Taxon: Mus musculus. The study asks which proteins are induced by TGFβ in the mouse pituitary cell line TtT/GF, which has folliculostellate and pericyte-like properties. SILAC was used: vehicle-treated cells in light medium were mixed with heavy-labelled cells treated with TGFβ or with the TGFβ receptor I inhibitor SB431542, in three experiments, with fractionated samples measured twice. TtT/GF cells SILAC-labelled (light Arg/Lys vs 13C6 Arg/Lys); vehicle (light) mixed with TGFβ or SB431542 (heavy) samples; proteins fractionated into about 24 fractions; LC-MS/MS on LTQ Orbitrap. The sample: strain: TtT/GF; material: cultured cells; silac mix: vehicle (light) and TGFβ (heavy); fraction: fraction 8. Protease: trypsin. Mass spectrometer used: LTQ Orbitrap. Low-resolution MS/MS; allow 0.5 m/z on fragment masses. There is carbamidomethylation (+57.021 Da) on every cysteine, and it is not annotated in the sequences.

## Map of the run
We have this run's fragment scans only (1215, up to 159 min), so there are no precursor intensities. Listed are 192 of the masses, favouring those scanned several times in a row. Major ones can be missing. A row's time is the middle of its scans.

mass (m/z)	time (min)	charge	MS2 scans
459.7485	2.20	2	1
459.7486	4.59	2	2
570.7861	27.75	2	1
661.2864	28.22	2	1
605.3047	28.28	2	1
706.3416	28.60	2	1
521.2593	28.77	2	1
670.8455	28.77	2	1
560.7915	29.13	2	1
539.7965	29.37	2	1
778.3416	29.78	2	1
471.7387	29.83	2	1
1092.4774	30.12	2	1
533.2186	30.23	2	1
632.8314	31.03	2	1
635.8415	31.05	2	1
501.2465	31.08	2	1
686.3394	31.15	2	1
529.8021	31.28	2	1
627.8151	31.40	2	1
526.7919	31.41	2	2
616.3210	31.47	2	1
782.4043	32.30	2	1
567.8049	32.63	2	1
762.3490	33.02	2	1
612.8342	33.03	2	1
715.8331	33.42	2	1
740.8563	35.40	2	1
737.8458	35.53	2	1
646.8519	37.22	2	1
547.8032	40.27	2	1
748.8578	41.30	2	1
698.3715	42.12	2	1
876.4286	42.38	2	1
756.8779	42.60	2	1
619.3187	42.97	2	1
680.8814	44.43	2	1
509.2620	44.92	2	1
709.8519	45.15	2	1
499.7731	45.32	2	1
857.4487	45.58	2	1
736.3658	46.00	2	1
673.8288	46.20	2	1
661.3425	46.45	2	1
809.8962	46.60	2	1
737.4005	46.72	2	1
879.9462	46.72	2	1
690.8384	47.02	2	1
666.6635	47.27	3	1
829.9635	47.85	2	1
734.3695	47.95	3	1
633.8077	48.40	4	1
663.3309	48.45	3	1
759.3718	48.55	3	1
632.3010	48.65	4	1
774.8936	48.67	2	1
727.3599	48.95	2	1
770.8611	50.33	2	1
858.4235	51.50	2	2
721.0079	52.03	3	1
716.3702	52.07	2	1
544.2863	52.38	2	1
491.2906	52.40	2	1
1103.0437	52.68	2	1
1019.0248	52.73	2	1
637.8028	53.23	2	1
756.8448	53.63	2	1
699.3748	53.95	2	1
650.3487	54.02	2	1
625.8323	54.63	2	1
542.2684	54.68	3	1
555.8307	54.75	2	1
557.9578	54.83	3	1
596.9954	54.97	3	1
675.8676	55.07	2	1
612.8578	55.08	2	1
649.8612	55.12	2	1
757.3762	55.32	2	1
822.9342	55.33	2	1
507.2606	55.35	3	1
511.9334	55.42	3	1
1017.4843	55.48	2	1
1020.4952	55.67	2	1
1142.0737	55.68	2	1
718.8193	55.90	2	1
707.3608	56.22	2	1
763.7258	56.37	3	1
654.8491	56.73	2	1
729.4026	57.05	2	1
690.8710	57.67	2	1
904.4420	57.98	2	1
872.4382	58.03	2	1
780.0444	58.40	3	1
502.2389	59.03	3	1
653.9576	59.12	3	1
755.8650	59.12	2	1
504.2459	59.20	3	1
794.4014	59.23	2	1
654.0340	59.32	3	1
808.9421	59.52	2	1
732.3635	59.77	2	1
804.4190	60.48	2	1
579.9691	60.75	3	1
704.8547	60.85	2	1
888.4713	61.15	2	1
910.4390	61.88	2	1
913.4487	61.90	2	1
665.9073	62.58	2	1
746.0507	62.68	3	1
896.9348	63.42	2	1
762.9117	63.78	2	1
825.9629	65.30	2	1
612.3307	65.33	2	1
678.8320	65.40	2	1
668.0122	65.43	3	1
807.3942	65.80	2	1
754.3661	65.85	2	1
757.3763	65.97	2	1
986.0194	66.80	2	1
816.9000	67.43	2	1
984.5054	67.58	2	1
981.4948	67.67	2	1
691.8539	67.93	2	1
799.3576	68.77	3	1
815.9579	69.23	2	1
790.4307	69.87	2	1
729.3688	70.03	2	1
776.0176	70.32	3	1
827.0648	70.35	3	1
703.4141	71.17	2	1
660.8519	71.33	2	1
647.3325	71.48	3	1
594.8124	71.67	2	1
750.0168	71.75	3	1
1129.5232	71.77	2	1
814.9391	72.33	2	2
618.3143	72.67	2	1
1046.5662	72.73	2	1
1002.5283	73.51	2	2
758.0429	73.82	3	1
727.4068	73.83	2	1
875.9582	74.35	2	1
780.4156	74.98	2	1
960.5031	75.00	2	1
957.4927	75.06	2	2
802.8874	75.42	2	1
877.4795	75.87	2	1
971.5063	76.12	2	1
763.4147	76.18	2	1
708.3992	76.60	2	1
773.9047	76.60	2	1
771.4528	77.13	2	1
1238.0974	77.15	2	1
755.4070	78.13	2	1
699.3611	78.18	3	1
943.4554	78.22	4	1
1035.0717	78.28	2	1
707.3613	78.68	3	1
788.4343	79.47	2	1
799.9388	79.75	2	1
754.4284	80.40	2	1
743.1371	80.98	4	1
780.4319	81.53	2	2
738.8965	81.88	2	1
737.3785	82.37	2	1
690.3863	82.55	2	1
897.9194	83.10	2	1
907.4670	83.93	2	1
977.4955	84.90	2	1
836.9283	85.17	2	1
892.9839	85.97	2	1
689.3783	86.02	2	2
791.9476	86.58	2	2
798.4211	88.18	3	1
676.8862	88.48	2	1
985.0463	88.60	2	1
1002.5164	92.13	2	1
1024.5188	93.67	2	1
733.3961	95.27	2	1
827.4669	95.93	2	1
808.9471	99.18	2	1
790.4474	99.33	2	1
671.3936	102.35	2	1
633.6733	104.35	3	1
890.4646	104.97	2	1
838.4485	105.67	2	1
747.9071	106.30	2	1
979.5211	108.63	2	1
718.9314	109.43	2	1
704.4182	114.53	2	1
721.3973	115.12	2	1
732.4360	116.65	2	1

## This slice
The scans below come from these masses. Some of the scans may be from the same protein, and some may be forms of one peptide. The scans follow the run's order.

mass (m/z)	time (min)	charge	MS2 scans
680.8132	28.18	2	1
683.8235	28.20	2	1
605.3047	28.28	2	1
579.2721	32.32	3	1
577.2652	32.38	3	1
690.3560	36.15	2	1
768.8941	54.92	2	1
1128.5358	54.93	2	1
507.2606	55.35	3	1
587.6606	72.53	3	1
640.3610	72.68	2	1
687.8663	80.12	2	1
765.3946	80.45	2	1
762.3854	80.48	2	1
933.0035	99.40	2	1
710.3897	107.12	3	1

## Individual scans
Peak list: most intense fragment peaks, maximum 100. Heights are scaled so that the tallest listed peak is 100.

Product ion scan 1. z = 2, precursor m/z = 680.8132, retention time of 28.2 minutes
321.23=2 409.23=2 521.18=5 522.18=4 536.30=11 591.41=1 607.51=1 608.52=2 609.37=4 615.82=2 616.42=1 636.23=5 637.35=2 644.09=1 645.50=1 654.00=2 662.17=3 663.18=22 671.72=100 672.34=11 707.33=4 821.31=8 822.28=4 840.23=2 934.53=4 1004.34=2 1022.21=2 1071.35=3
Suggested sequence: ECHLNADTVSSK
P(correct): 99%
Next best: none
Peak labels:
b3-H2O	409.23
y5	521.18
y10(2+)	536.30
b5	654.00
precursor-H2O(2+)	671.72
y8	821.31
b7	840.23
y9	934.53
y10	1071.35

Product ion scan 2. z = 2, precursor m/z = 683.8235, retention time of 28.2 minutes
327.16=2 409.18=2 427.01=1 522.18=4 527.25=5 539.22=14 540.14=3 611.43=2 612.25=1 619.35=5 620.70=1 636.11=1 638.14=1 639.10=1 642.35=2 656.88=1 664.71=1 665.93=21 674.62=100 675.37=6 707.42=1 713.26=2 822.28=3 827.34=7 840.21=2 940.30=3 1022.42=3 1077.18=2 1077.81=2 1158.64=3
Relative to scan 1, the neutral mass is about 6.02 Da heavier. Shared peaks include that scan's b7. Moved by the same mass, divided by the ion's charge: scan 1's y5 to 527.25, y8 to 827.34, y9 to 940.30, y10(2+) to 539.22.
Suggested sequence: ECHLNADTVSSK[+6.0201]
P(correct): 99%
Next best: none
Peak labels:
y3	327.16
b3	427.01
b4-H2O	522.18
y5	527.25
y10(2+)	539.22
b4	540.14
y11(2+)	619.35
precursor-H2O(2+)	674.62
y7	713.26
b7-H2O	822.28
y8	827.34
b7	840.21
y9	940.30
b9-H2O	1022.42

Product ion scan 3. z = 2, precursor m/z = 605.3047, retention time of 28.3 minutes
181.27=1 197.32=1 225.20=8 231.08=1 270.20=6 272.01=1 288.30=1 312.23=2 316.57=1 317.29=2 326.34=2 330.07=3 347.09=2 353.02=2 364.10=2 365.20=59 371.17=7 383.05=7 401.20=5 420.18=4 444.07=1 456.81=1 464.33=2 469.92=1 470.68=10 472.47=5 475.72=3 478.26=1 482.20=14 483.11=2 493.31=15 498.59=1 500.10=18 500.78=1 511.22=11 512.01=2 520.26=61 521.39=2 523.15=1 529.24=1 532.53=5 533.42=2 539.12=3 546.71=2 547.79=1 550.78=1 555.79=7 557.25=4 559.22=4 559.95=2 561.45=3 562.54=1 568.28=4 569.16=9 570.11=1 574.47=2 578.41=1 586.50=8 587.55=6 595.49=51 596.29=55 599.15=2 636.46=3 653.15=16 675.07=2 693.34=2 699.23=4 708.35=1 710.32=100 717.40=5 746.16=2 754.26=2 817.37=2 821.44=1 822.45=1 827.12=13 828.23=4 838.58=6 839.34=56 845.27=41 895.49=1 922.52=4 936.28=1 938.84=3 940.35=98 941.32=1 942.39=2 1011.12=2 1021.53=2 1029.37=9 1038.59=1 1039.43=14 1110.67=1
Suggested sequence: VAVTEGCQPSR[+6.0201]
P(correct): 99%
Next best: none
Peak labels:
b3	270.20
y3	365.20
b4	371.17
y7(2+)	420.18
y8(2+)	470.68
b5-H2O	482.20
b5-H2O isotope	483.11
y4	493.31
b5	500.10
y9-H2O(2+)	511.22
y9(2+)	520.26
y10(2+)	555.79
b6	557.25
precursor-H2O(2+)	596.29
y5	653.15
y6-NH3	693.34
b7-H2O	699.23
y6	710.32
b7	717.40
y7	839.34
b8	845.27
y8	940.35
y8 isotope	941.32
b10	1029.37
y9	1039.43

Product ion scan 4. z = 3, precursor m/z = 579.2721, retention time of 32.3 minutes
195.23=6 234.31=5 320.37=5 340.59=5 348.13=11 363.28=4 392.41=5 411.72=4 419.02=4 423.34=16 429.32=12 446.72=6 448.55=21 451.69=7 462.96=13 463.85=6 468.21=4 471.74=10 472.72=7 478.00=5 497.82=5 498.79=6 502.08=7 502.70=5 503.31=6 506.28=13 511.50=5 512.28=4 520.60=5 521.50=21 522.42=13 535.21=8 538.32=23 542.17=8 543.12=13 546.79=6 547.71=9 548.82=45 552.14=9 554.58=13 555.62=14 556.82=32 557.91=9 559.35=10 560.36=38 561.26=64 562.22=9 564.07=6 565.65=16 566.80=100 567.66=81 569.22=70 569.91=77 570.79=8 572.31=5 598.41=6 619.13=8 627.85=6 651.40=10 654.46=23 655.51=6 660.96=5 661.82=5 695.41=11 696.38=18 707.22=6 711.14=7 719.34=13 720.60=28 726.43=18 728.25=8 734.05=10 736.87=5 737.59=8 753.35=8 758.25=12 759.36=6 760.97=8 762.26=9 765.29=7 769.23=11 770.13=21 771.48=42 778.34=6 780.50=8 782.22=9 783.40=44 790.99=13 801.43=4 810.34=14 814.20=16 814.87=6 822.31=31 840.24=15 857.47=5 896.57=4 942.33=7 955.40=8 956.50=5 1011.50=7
Suggested sequence: GHTDSVQDISFDHSGK[+6.0201]
P(correct): 99%
Next best: none
Peak labels:
y8(2+)	448.55
y9(2+)	506.28
y15(3+)	560.36
y10(2+)	569.91
y6	696.38
b13(2+) or y13(2+)	720.60
y7-H2O	765.29
y14(2+)	771.48
y7	783.40
b8 or y15(2+)	840.24
y8	896.57
y9	1011.50

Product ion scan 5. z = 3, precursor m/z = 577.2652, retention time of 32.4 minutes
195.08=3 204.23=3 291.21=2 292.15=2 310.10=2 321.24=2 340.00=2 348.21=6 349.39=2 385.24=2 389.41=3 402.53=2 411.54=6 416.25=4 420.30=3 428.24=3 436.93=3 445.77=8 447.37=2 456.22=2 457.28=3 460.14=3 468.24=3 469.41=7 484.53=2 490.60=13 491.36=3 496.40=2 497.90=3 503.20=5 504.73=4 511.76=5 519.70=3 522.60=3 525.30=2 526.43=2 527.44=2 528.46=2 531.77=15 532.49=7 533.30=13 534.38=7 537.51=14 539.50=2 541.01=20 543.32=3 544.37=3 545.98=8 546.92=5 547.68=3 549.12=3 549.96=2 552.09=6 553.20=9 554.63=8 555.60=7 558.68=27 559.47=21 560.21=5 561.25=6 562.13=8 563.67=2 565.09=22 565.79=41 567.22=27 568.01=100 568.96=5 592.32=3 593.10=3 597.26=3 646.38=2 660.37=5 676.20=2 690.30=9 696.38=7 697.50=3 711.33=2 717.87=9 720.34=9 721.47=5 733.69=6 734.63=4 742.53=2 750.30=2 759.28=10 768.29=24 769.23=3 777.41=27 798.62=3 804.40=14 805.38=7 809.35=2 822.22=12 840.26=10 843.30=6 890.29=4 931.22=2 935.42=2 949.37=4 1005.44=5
Relative to scan 4, this peptide measures about 6.02 Da lighter. Shifted by that mass, divided by the ion's charge: scan 4's y6 to 690.30, y7 to 777.41, y8(2+) to 445.77, y9 to 1005.44, y10(2+) to 567.22.
Suggested sequence: GHTDSVQDISFDHSGK
P(correct): 99%
Next best: none
Peak labels:
b2	195.08
y2	204.23
y3	291.21
y4	428.24
y8(2+)	445.77
y5	543.32
y10(2+)	567.22
b6	597.26
y6	690.30
y13(2+)	717.87
b13(2+)	720.34
y7-H2O or y14-H2O(2+)	759.28
y14(2+)	768.29
y7	777.41
b8	840.26
y9	1005.44

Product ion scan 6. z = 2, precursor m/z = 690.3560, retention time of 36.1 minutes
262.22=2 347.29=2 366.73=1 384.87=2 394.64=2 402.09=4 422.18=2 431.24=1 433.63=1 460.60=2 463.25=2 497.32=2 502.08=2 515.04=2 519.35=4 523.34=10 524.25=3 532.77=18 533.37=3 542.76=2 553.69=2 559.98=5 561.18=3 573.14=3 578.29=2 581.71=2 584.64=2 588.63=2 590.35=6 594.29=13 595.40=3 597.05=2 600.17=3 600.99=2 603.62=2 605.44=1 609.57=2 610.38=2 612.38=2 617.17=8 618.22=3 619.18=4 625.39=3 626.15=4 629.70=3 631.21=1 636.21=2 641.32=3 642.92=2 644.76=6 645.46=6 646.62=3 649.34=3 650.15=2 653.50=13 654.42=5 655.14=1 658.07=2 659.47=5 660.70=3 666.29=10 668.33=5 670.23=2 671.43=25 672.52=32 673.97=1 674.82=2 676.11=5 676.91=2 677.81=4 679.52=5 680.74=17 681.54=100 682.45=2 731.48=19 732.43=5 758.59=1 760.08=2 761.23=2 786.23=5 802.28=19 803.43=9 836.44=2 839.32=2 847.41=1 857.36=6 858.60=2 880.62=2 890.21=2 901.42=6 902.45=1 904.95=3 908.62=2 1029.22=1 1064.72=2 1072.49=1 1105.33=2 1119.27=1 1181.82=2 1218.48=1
Suggested sequence: EADYVAHATQLR[+6.0201]
P(correct): 99%
Next best: none
Peak labels:
y4	523.34
y4 isotope	524.25
y9(2+)	532.77
b5	578.29
y5	594.29
y5 isotope	595.40
b6	649.34
precursor-H2O(2+)	681.54
y6	731.48
y6 isotope	732.43
b7	786.23
y7	802.28
y7 isotope	803.43
b8-H2O	839.32
b8	857.36
y8	901.42
y8 isotope	902.45

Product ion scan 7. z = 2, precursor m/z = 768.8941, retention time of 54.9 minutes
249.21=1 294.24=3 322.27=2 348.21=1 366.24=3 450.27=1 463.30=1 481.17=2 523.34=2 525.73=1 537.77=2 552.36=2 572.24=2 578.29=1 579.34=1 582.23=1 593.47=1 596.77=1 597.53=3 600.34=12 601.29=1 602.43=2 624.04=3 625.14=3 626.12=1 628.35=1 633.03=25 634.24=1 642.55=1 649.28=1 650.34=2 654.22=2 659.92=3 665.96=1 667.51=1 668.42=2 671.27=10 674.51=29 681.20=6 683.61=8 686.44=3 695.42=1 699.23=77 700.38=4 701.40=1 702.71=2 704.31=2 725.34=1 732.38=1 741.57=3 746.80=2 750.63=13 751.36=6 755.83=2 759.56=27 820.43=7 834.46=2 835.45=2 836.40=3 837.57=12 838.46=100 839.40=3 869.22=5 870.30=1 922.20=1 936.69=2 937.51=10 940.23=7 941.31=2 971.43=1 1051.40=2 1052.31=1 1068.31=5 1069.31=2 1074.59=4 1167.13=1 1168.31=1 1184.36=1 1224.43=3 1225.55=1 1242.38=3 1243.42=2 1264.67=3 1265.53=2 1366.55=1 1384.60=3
Suggested sequence: FADEHVPGSPFTVK[+6.0201]
P(correct): 99%
Next best: none
Peak labels:
y5	597.53
b5	600.34
b5 isotope	601.29
y12(2+)	659.92
a6	671.27
b6-H2O	681.20
y13-H2O(2+)	686.44
b6	699.23
b6 isotope	700.38
y7	741.57
precursor-H2O(2+)	759.56
y8-H2O	820.43
y8	838.46
y8 isotope	839.40
y9	937.51
b9	940.23
b9 isotope	941.31
y10	1074.59
b13	1384.60

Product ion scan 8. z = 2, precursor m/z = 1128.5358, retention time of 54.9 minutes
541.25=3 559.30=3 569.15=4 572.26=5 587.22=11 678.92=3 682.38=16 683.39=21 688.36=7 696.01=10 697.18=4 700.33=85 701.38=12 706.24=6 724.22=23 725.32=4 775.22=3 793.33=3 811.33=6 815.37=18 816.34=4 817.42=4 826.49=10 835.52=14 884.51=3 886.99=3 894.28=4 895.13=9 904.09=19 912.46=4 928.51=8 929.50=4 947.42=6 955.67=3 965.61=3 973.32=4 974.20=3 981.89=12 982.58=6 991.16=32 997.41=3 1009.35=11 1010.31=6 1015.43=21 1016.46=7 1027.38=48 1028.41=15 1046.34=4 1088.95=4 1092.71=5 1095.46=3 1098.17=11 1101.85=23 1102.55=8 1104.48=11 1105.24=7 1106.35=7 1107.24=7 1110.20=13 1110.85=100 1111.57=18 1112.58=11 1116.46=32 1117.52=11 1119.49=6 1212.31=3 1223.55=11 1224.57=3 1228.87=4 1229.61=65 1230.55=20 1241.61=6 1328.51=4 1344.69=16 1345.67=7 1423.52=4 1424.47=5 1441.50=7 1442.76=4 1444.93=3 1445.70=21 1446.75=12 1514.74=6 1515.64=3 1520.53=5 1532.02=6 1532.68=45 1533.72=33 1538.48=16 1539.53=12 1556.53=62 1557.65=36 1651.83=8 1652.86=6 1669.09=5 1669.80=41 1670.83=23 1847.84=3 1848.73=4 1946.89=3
Suggested sequence: FQSSHHSTDITSLDQYVER[+6.0201]
P(correct): 99%
Next best: none
Peak labels:
a5	559.30
b5-H2O	569.15
y4	572.26
b5	587.22
y5-H2O	682.38
y5-NH3	683.39
y5	700.33
y5 isotope	701.38
b6-H2O	706.24
b6	724.22
b6 isotope	725.32
b7-H2O	793.33
b7	811.33
y6	815.37
y6 isotope	816.34
y14-H2O(2+)	826.49
y14(2+)	835.52
a8	884.51
b8-H2O	894.28
y15-H2O(2+) or b8-NH3	895.13
y15(2+)	904.09
b8	912.46
y7	928.51
y7 isotope	929.50
y16(2+)	947.42
y17-H2O(2+)	981.89
y17(2+)	991.16
y8-H2O	997.41
b9-H2O	1009.35
y8	1015.43
y8 isotope	1016.46
b9	1027.38
b9 isotope	1028.41
y9	1116.46
y9 isotope	1117.52
precursor-H2O(2+)	1119.49
b11-H2O	1223.55
y10	1229.61
y10 isotope	1230.55
b11	1241.61
b12	1328.51
y11	1344.69
y11 isotope	1345.67
b13-H2O	1423.52
b13	1441.50
y12	1445.70
y12 isotope	1446.75
y13-H2O	1514.74
y13	1532.68
y13 isotope	1533.72
b14	1556.53
b14 isotope	1557.65
y14-H2O	1651.83
y14-H2O isotope	1652.86
y14	1669.80
y14 isotope	1670.83
b16	1847.84
b16 isotope	1848.73
b17	1946.89

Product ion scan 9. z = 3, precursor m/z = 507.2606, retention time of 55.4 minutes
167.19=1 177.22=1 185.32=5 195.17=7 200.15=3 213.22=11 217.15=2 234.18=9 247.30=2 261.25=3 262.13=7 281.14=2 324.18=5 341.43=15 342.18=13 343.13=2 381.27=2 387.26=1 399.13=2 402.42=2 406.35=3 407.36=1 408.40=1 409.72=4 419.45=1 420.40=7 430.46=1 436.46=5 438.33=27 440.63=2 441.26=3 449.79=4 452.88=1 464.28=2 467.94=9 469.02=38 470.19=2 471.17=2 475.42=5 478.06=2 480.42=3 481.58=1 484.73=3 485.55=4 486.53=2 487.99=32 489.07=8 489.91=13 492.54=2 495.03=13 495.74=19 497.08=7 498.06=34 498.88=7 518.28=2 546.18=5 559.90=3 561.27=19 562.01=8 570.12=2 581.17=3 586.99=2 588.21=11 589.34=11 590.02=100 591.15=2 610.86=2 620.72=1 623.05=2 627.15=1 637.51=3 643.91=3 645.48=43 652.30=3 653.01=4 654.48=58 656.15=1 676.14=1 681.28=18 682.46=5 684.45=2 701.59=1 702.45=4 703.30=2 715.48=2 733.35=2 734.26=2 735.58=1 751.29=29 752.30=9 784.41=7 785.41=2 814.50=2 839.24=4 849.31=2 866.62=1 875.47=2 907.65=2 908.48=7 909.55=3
Suggested sequence: DPEGFVGHPVNAFK[+6.0201]
P(correct): 99%
Next best: none
Peak labels:
b2-H2O	195.17
b2	213.22
b3-H2O	324.18
y6(2+)	341.43
b3	342.18
b4-H2O	381.27
b4	399.13
b8(2+)	420.40
y8(2+)	438.33
b9(2+)	469.02
y9(2+)	487.99
b5	546.18
y10(2+)	561.27
y11(2+)	590.02
b6	645.48
y12(2+)	654.48
y6	681.28
y6 isotope	682.46
b7	702.45

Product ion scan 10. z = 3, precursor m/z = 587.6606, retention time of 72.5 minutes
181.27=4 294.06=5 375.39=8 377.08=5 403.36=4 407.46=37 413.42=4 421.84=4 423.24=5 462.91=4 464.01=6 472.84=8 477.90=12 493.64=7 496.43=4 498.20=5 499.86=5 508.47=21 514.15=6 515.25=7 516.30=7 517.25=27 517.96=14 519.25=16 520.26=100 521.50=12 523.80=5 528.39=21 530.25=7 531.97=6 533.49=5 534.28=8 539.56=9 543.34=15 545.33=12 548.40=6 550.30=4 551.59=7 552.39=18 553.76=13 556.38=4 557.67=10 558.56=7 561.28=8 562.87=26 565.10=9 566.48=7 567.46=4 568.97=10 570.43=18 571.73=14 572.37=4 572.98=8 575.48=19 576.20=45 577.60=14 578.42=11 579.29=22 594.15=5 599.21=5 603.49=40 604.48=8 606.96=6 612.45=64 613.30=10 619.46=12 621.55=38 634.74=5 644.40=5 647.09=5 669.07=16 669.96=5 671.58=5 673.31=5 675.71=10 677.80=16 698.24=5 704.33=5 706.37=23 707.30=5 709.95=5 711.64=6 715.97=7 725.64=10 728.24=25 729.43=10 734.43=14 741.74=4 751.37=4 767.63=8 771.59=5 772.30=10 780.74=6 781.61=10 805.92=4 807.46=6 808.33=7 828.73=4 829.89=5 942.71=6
Suggested sequence: LSFQHDPETSVLILR[+6.0201]
P(correct): 99%
Next best: none
Peak labels:
y2	294.06
y3	407.46
b8(2+)	477.90
y9(2+)	517.25
b9-H2O(2+)	519.25
y4	520.26
b9(2+)	528.39
b10-H2O(2+)	562.87
b10(2+)	571.73
b11-H2O(2+)	612.45
y5	619.46
b11(2+)	621.55
b12(2+)	677.80
y6	706.37
b6	728.24
b6 isotope	729.43
b13(2+)	734.43
y7	807.46

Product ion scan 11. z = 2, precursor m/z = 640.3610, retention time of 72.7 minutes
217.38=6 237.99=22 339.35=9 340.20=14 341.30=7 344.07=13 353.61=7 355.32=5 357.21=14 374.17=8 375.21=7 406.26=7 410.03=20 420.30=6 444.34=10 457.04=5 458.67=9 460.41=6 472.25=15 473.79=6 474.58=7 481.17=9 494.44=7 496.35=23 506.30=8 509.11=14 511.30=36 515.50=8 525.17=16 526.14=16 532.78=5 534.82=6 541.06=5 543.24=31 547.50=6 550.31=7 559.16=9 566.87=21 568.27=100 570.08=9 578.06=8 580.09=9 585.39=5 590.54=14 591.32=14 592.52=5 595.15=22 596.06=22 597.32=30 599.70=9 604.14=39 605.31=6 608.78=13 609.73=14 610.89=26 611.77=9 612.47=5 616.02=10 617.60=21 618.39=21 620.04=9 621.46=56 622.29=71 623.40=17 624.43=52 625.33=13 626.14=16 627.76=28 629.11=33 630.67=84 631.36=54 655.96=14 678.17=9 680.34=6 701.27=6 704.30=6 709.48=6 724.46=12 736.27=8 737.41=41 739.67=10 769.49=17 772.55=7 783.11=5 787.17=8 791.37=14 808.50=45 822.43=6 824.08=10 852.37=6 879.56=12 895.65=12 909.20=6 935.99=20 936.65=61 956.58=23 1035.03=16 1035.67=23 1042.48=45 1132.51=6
Suggested sequence: FPVGAALLTGDGR[+6.0201]
P(correct): 99%
Next best: none
Peak labels:
b3	344.07
a5	444.34
b5	472.25
y5	511.30
b6	543.24
y12(2+)	566.87
y6	624.43
y6 isotope	625.33
precursor-H2O(2+)	631.36
y7	737.41
b8	769.49
y8	808.50
y9	879.56
y10	936.65
y11	1035.67
b11	1042.48

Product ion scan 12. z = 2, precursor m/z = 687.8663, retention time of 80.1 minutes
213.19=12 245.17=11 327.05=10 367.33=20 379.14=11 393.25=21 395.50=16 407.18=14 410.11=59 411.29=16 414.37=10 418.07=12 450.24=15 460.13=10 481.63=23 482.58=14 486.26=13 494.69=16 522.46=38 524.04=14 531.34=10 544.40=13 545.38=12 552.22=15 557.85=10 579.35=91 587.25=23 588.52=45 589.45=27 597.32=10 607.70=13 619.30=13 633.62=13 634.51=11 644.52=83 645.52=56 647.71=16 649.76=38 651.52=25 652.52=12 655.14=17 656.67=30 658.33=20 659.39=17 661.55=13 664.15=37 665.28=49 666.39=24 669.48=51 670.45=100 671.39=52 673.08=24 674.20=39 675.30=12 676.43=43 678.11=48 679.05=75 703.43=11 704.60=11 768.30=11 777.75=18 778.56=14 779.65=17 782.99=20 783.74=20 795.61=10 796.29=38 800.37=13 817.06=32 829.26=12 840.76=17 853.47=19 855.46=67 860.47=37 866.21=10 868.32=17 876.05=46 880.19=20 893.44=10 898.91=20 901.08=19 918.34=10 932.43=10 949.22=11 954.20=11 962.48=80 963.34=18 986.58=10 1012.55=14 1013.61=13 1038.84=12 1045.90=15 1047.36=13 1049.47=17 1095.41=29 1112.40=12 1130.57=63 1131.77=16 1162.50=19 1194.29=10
Suggested sequence: MISGLYMGELVR[+6.0201]
P(correct): 99%
Next best: none
Peak labels:
b2	245.17
y3	393.25
y9(2+) or y4	522.46
y5	579.35
b6	665.28
b6 isotope	666.39
precursor-H2O(2+)	679.05
b7	796.29
y8	986.58
b10	1095.41
y10	1130.57
y10 isotope	1131.77

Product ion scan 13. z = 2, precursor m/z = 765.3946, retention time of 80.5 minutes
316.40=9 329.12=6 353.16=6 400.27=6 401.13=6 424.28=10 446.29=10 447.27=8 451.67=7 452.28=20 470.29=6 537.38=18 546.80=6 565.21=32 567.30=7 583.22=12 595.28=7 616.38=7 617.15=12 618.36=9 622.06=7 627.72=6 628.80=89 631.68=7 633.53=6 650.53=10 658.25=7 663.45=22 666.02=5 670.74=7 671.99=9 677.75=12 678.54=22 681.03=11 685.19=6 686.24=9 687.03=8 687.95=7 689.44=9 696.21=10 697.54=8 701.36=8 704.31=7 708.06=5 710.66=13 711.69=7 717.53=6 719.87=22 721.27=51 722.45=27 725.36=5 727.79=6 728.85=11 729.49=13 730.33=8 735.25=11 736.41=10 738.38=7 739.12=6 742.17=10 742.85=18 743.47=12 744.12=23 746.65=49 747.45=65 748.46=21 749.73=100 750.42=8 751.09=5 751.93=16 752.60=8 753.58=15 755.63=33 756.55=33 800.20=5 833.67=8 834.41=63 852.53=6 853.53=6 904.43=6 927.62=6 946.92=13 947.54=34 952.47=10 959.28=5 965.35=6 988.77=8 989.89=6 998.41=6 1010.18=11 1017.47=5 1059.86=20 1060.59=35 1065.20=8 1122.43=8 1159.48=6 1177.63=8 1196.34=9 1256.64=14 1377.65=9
Suggested sequence: EGSPVLLNCLMYK[+6.0201]
P(correct): 99%
Next best: none
Peak labels:
y2	316.40
b4-H2O	353.16
b5-H2O	452.28
b5	470.29
b6-H2O	565.21
b6	583.22
y10(2+)	628.80
b7-H2O	678.54
b7	696.21
y6	834.41
y7	947.54
b9-H2O	952.47
y8	1060.59
y10	1256.64
b12	1377.65

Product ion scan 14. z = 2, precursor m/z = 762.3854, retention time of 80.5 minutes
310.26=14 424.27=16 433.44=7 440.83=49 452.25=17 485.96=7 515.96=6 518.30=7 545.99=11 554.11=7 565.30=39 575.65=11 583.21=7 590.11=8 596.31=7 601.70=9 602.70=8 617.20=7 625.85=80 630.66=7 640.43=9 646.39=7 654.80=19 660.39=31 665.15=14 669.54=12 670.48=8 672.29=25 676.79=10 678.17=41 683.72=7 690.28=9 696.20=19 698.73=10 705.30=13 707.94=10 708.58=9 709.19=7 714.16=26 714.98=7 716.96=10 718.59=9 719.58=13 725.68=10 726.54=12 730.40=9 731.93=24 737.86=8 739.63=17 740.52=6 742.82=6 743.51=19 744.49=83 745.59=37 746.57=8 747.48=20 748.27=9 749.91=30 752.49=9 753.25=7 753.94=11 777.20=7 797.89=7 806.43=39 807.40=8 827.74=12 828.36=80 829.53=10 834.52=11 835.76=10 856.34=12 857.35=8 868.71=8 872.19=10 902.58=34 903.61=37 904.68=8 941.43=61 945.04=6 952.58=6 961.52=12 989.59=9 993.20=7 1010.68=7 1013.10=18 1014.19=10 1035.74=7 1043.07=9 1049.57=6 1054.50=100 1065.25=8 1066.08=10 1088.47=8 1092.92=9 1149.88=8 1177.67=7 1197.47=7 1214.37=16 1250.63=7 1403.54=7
Compared with scan 13, this peptide measures about 6.02 Da lighter. Recurring here: that scan's b6. Moved by the same mass: that scan's y2 to 310.26, y6 to 828.36, y7 to 941.43, y8 to 1054.50, y10 to 1250.63.
Suggested sequence: EGSPVLLNCLMYK
P(correct): 99%
Next best: none
Peak labels:
y2	310.26
y3	440.83
b5-H2O	452.25
y4	554.11
b6-H2O	565.30
b6	583.21
y10(2+)	625.85
y11(2+)	669.54
b7 or y5-H2O	696.20
y5	714.16
y5 isotope	714.98
y6	828.36
y6 isotope	829.53
y7	941.43
y8	1054.50
b11-NH3	1197.47
b11	1214.37
y10	1250.63

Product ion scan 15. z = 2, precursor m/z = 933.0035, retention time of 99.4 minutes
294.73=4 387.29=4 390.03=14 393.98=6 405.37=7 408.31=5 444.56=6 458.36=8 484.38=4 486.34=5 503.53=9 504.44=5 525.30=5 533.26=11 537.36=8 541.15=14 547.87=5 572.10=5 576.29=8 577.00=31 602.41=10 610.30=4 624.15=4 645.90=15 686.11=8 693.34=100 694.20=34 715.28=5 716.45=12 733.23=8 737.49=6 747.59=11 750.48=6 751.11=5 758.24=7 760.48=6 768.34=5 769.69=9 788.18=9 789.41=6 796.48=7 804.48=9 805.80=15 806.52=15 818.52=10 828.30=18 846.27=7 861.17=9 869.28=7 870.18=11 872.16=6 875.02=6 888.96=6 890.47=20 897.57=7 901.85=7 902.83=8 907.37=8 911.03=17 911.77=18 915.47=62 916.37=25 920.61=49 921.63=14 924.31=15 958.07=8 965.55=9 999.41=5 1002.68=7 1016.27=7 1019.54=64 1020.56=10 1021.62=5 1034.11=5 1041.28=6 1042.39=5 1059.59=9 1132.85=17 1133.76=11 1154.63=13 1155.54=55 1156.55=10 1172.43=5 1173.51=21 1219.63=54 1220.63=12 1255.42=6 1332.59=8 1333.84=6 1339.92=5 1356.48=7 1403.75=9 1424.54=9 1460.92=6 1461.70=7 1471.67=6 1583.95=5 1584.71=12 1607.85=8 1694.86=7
Suggested sequence: CPFGALSIVNLPSNLEK[+6.0201]
P(correct): 99%
Next best: none
Peak labels:
b3-H2O	387.29
b5	533.26
y11(2+)	610.30
y6	693.34
y6 isotope	694.20
b7-H2O	715.28
b7	733.23
y15(2+)	804.48
y7	806.52
b8-H2O	828.30
b8	846.27
y8	920.61
y8 isotope	921.63
precursor-H2O(2+)	924.31
y9	1019.54
y9 isotope	1020.56
b10	1059.59
y10	1132.85
y10 isotope	1133.76
b11-H2O	1154.63
b11-NH3	1155.54
b11-NH3 isotope	1156.55
b11	1172.43
y11	1219.63
y11 isotope	1220.63
b13	1356.48
y13	1403.75
y14	1460.92
b15	1583.95
y15	1607.85
b16-H2O	1694.86

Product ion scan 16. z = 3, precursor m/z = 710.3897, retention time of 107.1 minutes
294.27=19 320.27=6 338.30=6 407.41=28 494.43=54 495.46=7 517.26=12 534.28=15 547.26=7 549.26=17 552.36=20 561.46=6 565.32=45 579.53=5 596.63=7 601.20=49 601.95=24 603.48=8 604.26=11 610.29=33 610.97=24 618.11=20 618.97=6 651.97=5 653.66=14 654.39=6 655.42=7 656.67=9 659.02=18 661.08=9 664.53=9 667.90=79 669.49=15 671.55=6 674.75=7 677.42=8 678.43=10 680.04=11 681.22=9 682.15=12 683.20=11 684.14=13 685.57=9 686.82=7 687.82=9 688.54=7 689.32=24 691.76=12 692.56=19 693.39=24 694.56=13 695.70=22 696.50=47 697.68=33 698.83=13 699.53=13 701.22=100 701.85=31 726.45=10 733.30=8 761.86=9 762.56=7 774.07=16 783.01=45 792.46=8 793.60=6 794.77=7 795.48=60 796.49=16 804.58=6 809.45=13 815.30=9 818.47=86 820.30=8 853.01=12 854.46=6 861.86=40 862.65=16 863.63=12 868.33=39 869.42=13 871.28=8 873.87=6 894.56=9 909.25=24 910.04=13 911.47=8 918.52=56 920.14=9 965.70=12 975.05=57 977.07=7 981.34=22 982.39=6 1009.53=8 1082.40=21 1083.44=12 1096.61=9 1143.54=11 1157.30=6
Suggested sequence: VQHQDALQISDVVMASLLR[+6.0201]
P(correct): 99%
Next best: none
Peak labels:
y2	294.27
y3	407.41
y4	494.43
y4 isotope	495.46
b9(2+)	517.26
y5	565.32
b12-H2O(2+)	659.02
b12(2+)	667.90
y12(2+)	669.49
y6-H2O	678.43
y6	696.50
y14(2+)	761.86
b14-H2O(2+)	774.07
b14(2+)	783.01
b7	792.46
y7	795.48
y7 isotope	796.49
b15(2+)	818.47
b16-H2O(2+)	853.01
b16(2+)	861.86
y8	894.56
b17(2+)	918.52
b18(2+)	975.05
y10	1096.61

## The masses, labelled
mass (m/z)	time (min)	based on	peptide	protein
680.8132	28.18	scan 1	ECHLNADTVSSK	Ap2b1
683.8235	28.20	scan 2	ECHLNADTVSSK[+6.0201]	Ap2b1
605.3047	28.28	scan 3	VAVTEGCQPSR[+6.0201]	Flnb
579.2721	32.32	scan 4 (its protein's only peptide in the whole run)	GHTDSVQDISFDHSGK[+6.0201]	Pafah1b1 (rests on one peptide)
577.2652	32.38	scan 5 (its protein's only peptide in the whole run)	GHTDSVQDISFDHSGK	Pafah1b1 (rests on one peptide)
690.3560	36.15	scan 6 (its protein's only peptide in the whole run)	EADYVAHATQLR[+6.0201]	Hebp1 (rests on one peptide)
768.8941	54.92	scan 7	FADEHVPGSPFTVK[+6.0201]	Flnb
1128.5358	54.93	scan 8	FQSSHHSTDITSLDQYVER[+6.0201]	Hsp90b1
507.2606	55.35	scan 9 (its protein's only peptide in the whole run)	DPEGFVGHPVNAFK[+6.0201]	P4ha1 (rests on one peptide)
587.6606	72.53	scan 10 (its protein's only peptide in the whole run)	LSFQHDPETSVLILR[+6.0201]	Ganab (rests on one peptide)
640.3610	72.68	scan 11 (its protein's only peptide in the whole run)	FPVGAALLTGDGR[+6.0201]	Cda (rests on one peptide)
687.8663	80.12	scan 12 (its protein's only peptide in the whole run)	MISGLYMGELVR[+6.0201]	Hkdc1 (rests on one peptide)
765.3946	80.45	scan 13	EGSPVLLNCLMYK[+6.0201]	Stt3a
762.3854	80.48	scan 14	EGSPVLLNCLMYK	Stt3a
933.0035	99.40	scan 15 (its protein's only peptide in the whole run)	CPFGALSIVNLPSNLEK[+6.0201]	Abce1 (rests on one peptide)
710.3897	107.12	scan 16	VQHQDALQISDVVMASLLR[+6.0201]	Kpnb1

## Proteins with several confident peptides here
- Scans 3 and 7: 2 peptides of Filamin-B (Flnb, Q80X90). These scans cover residues 1320-1330 and 2075-2088 of its 2602 residues.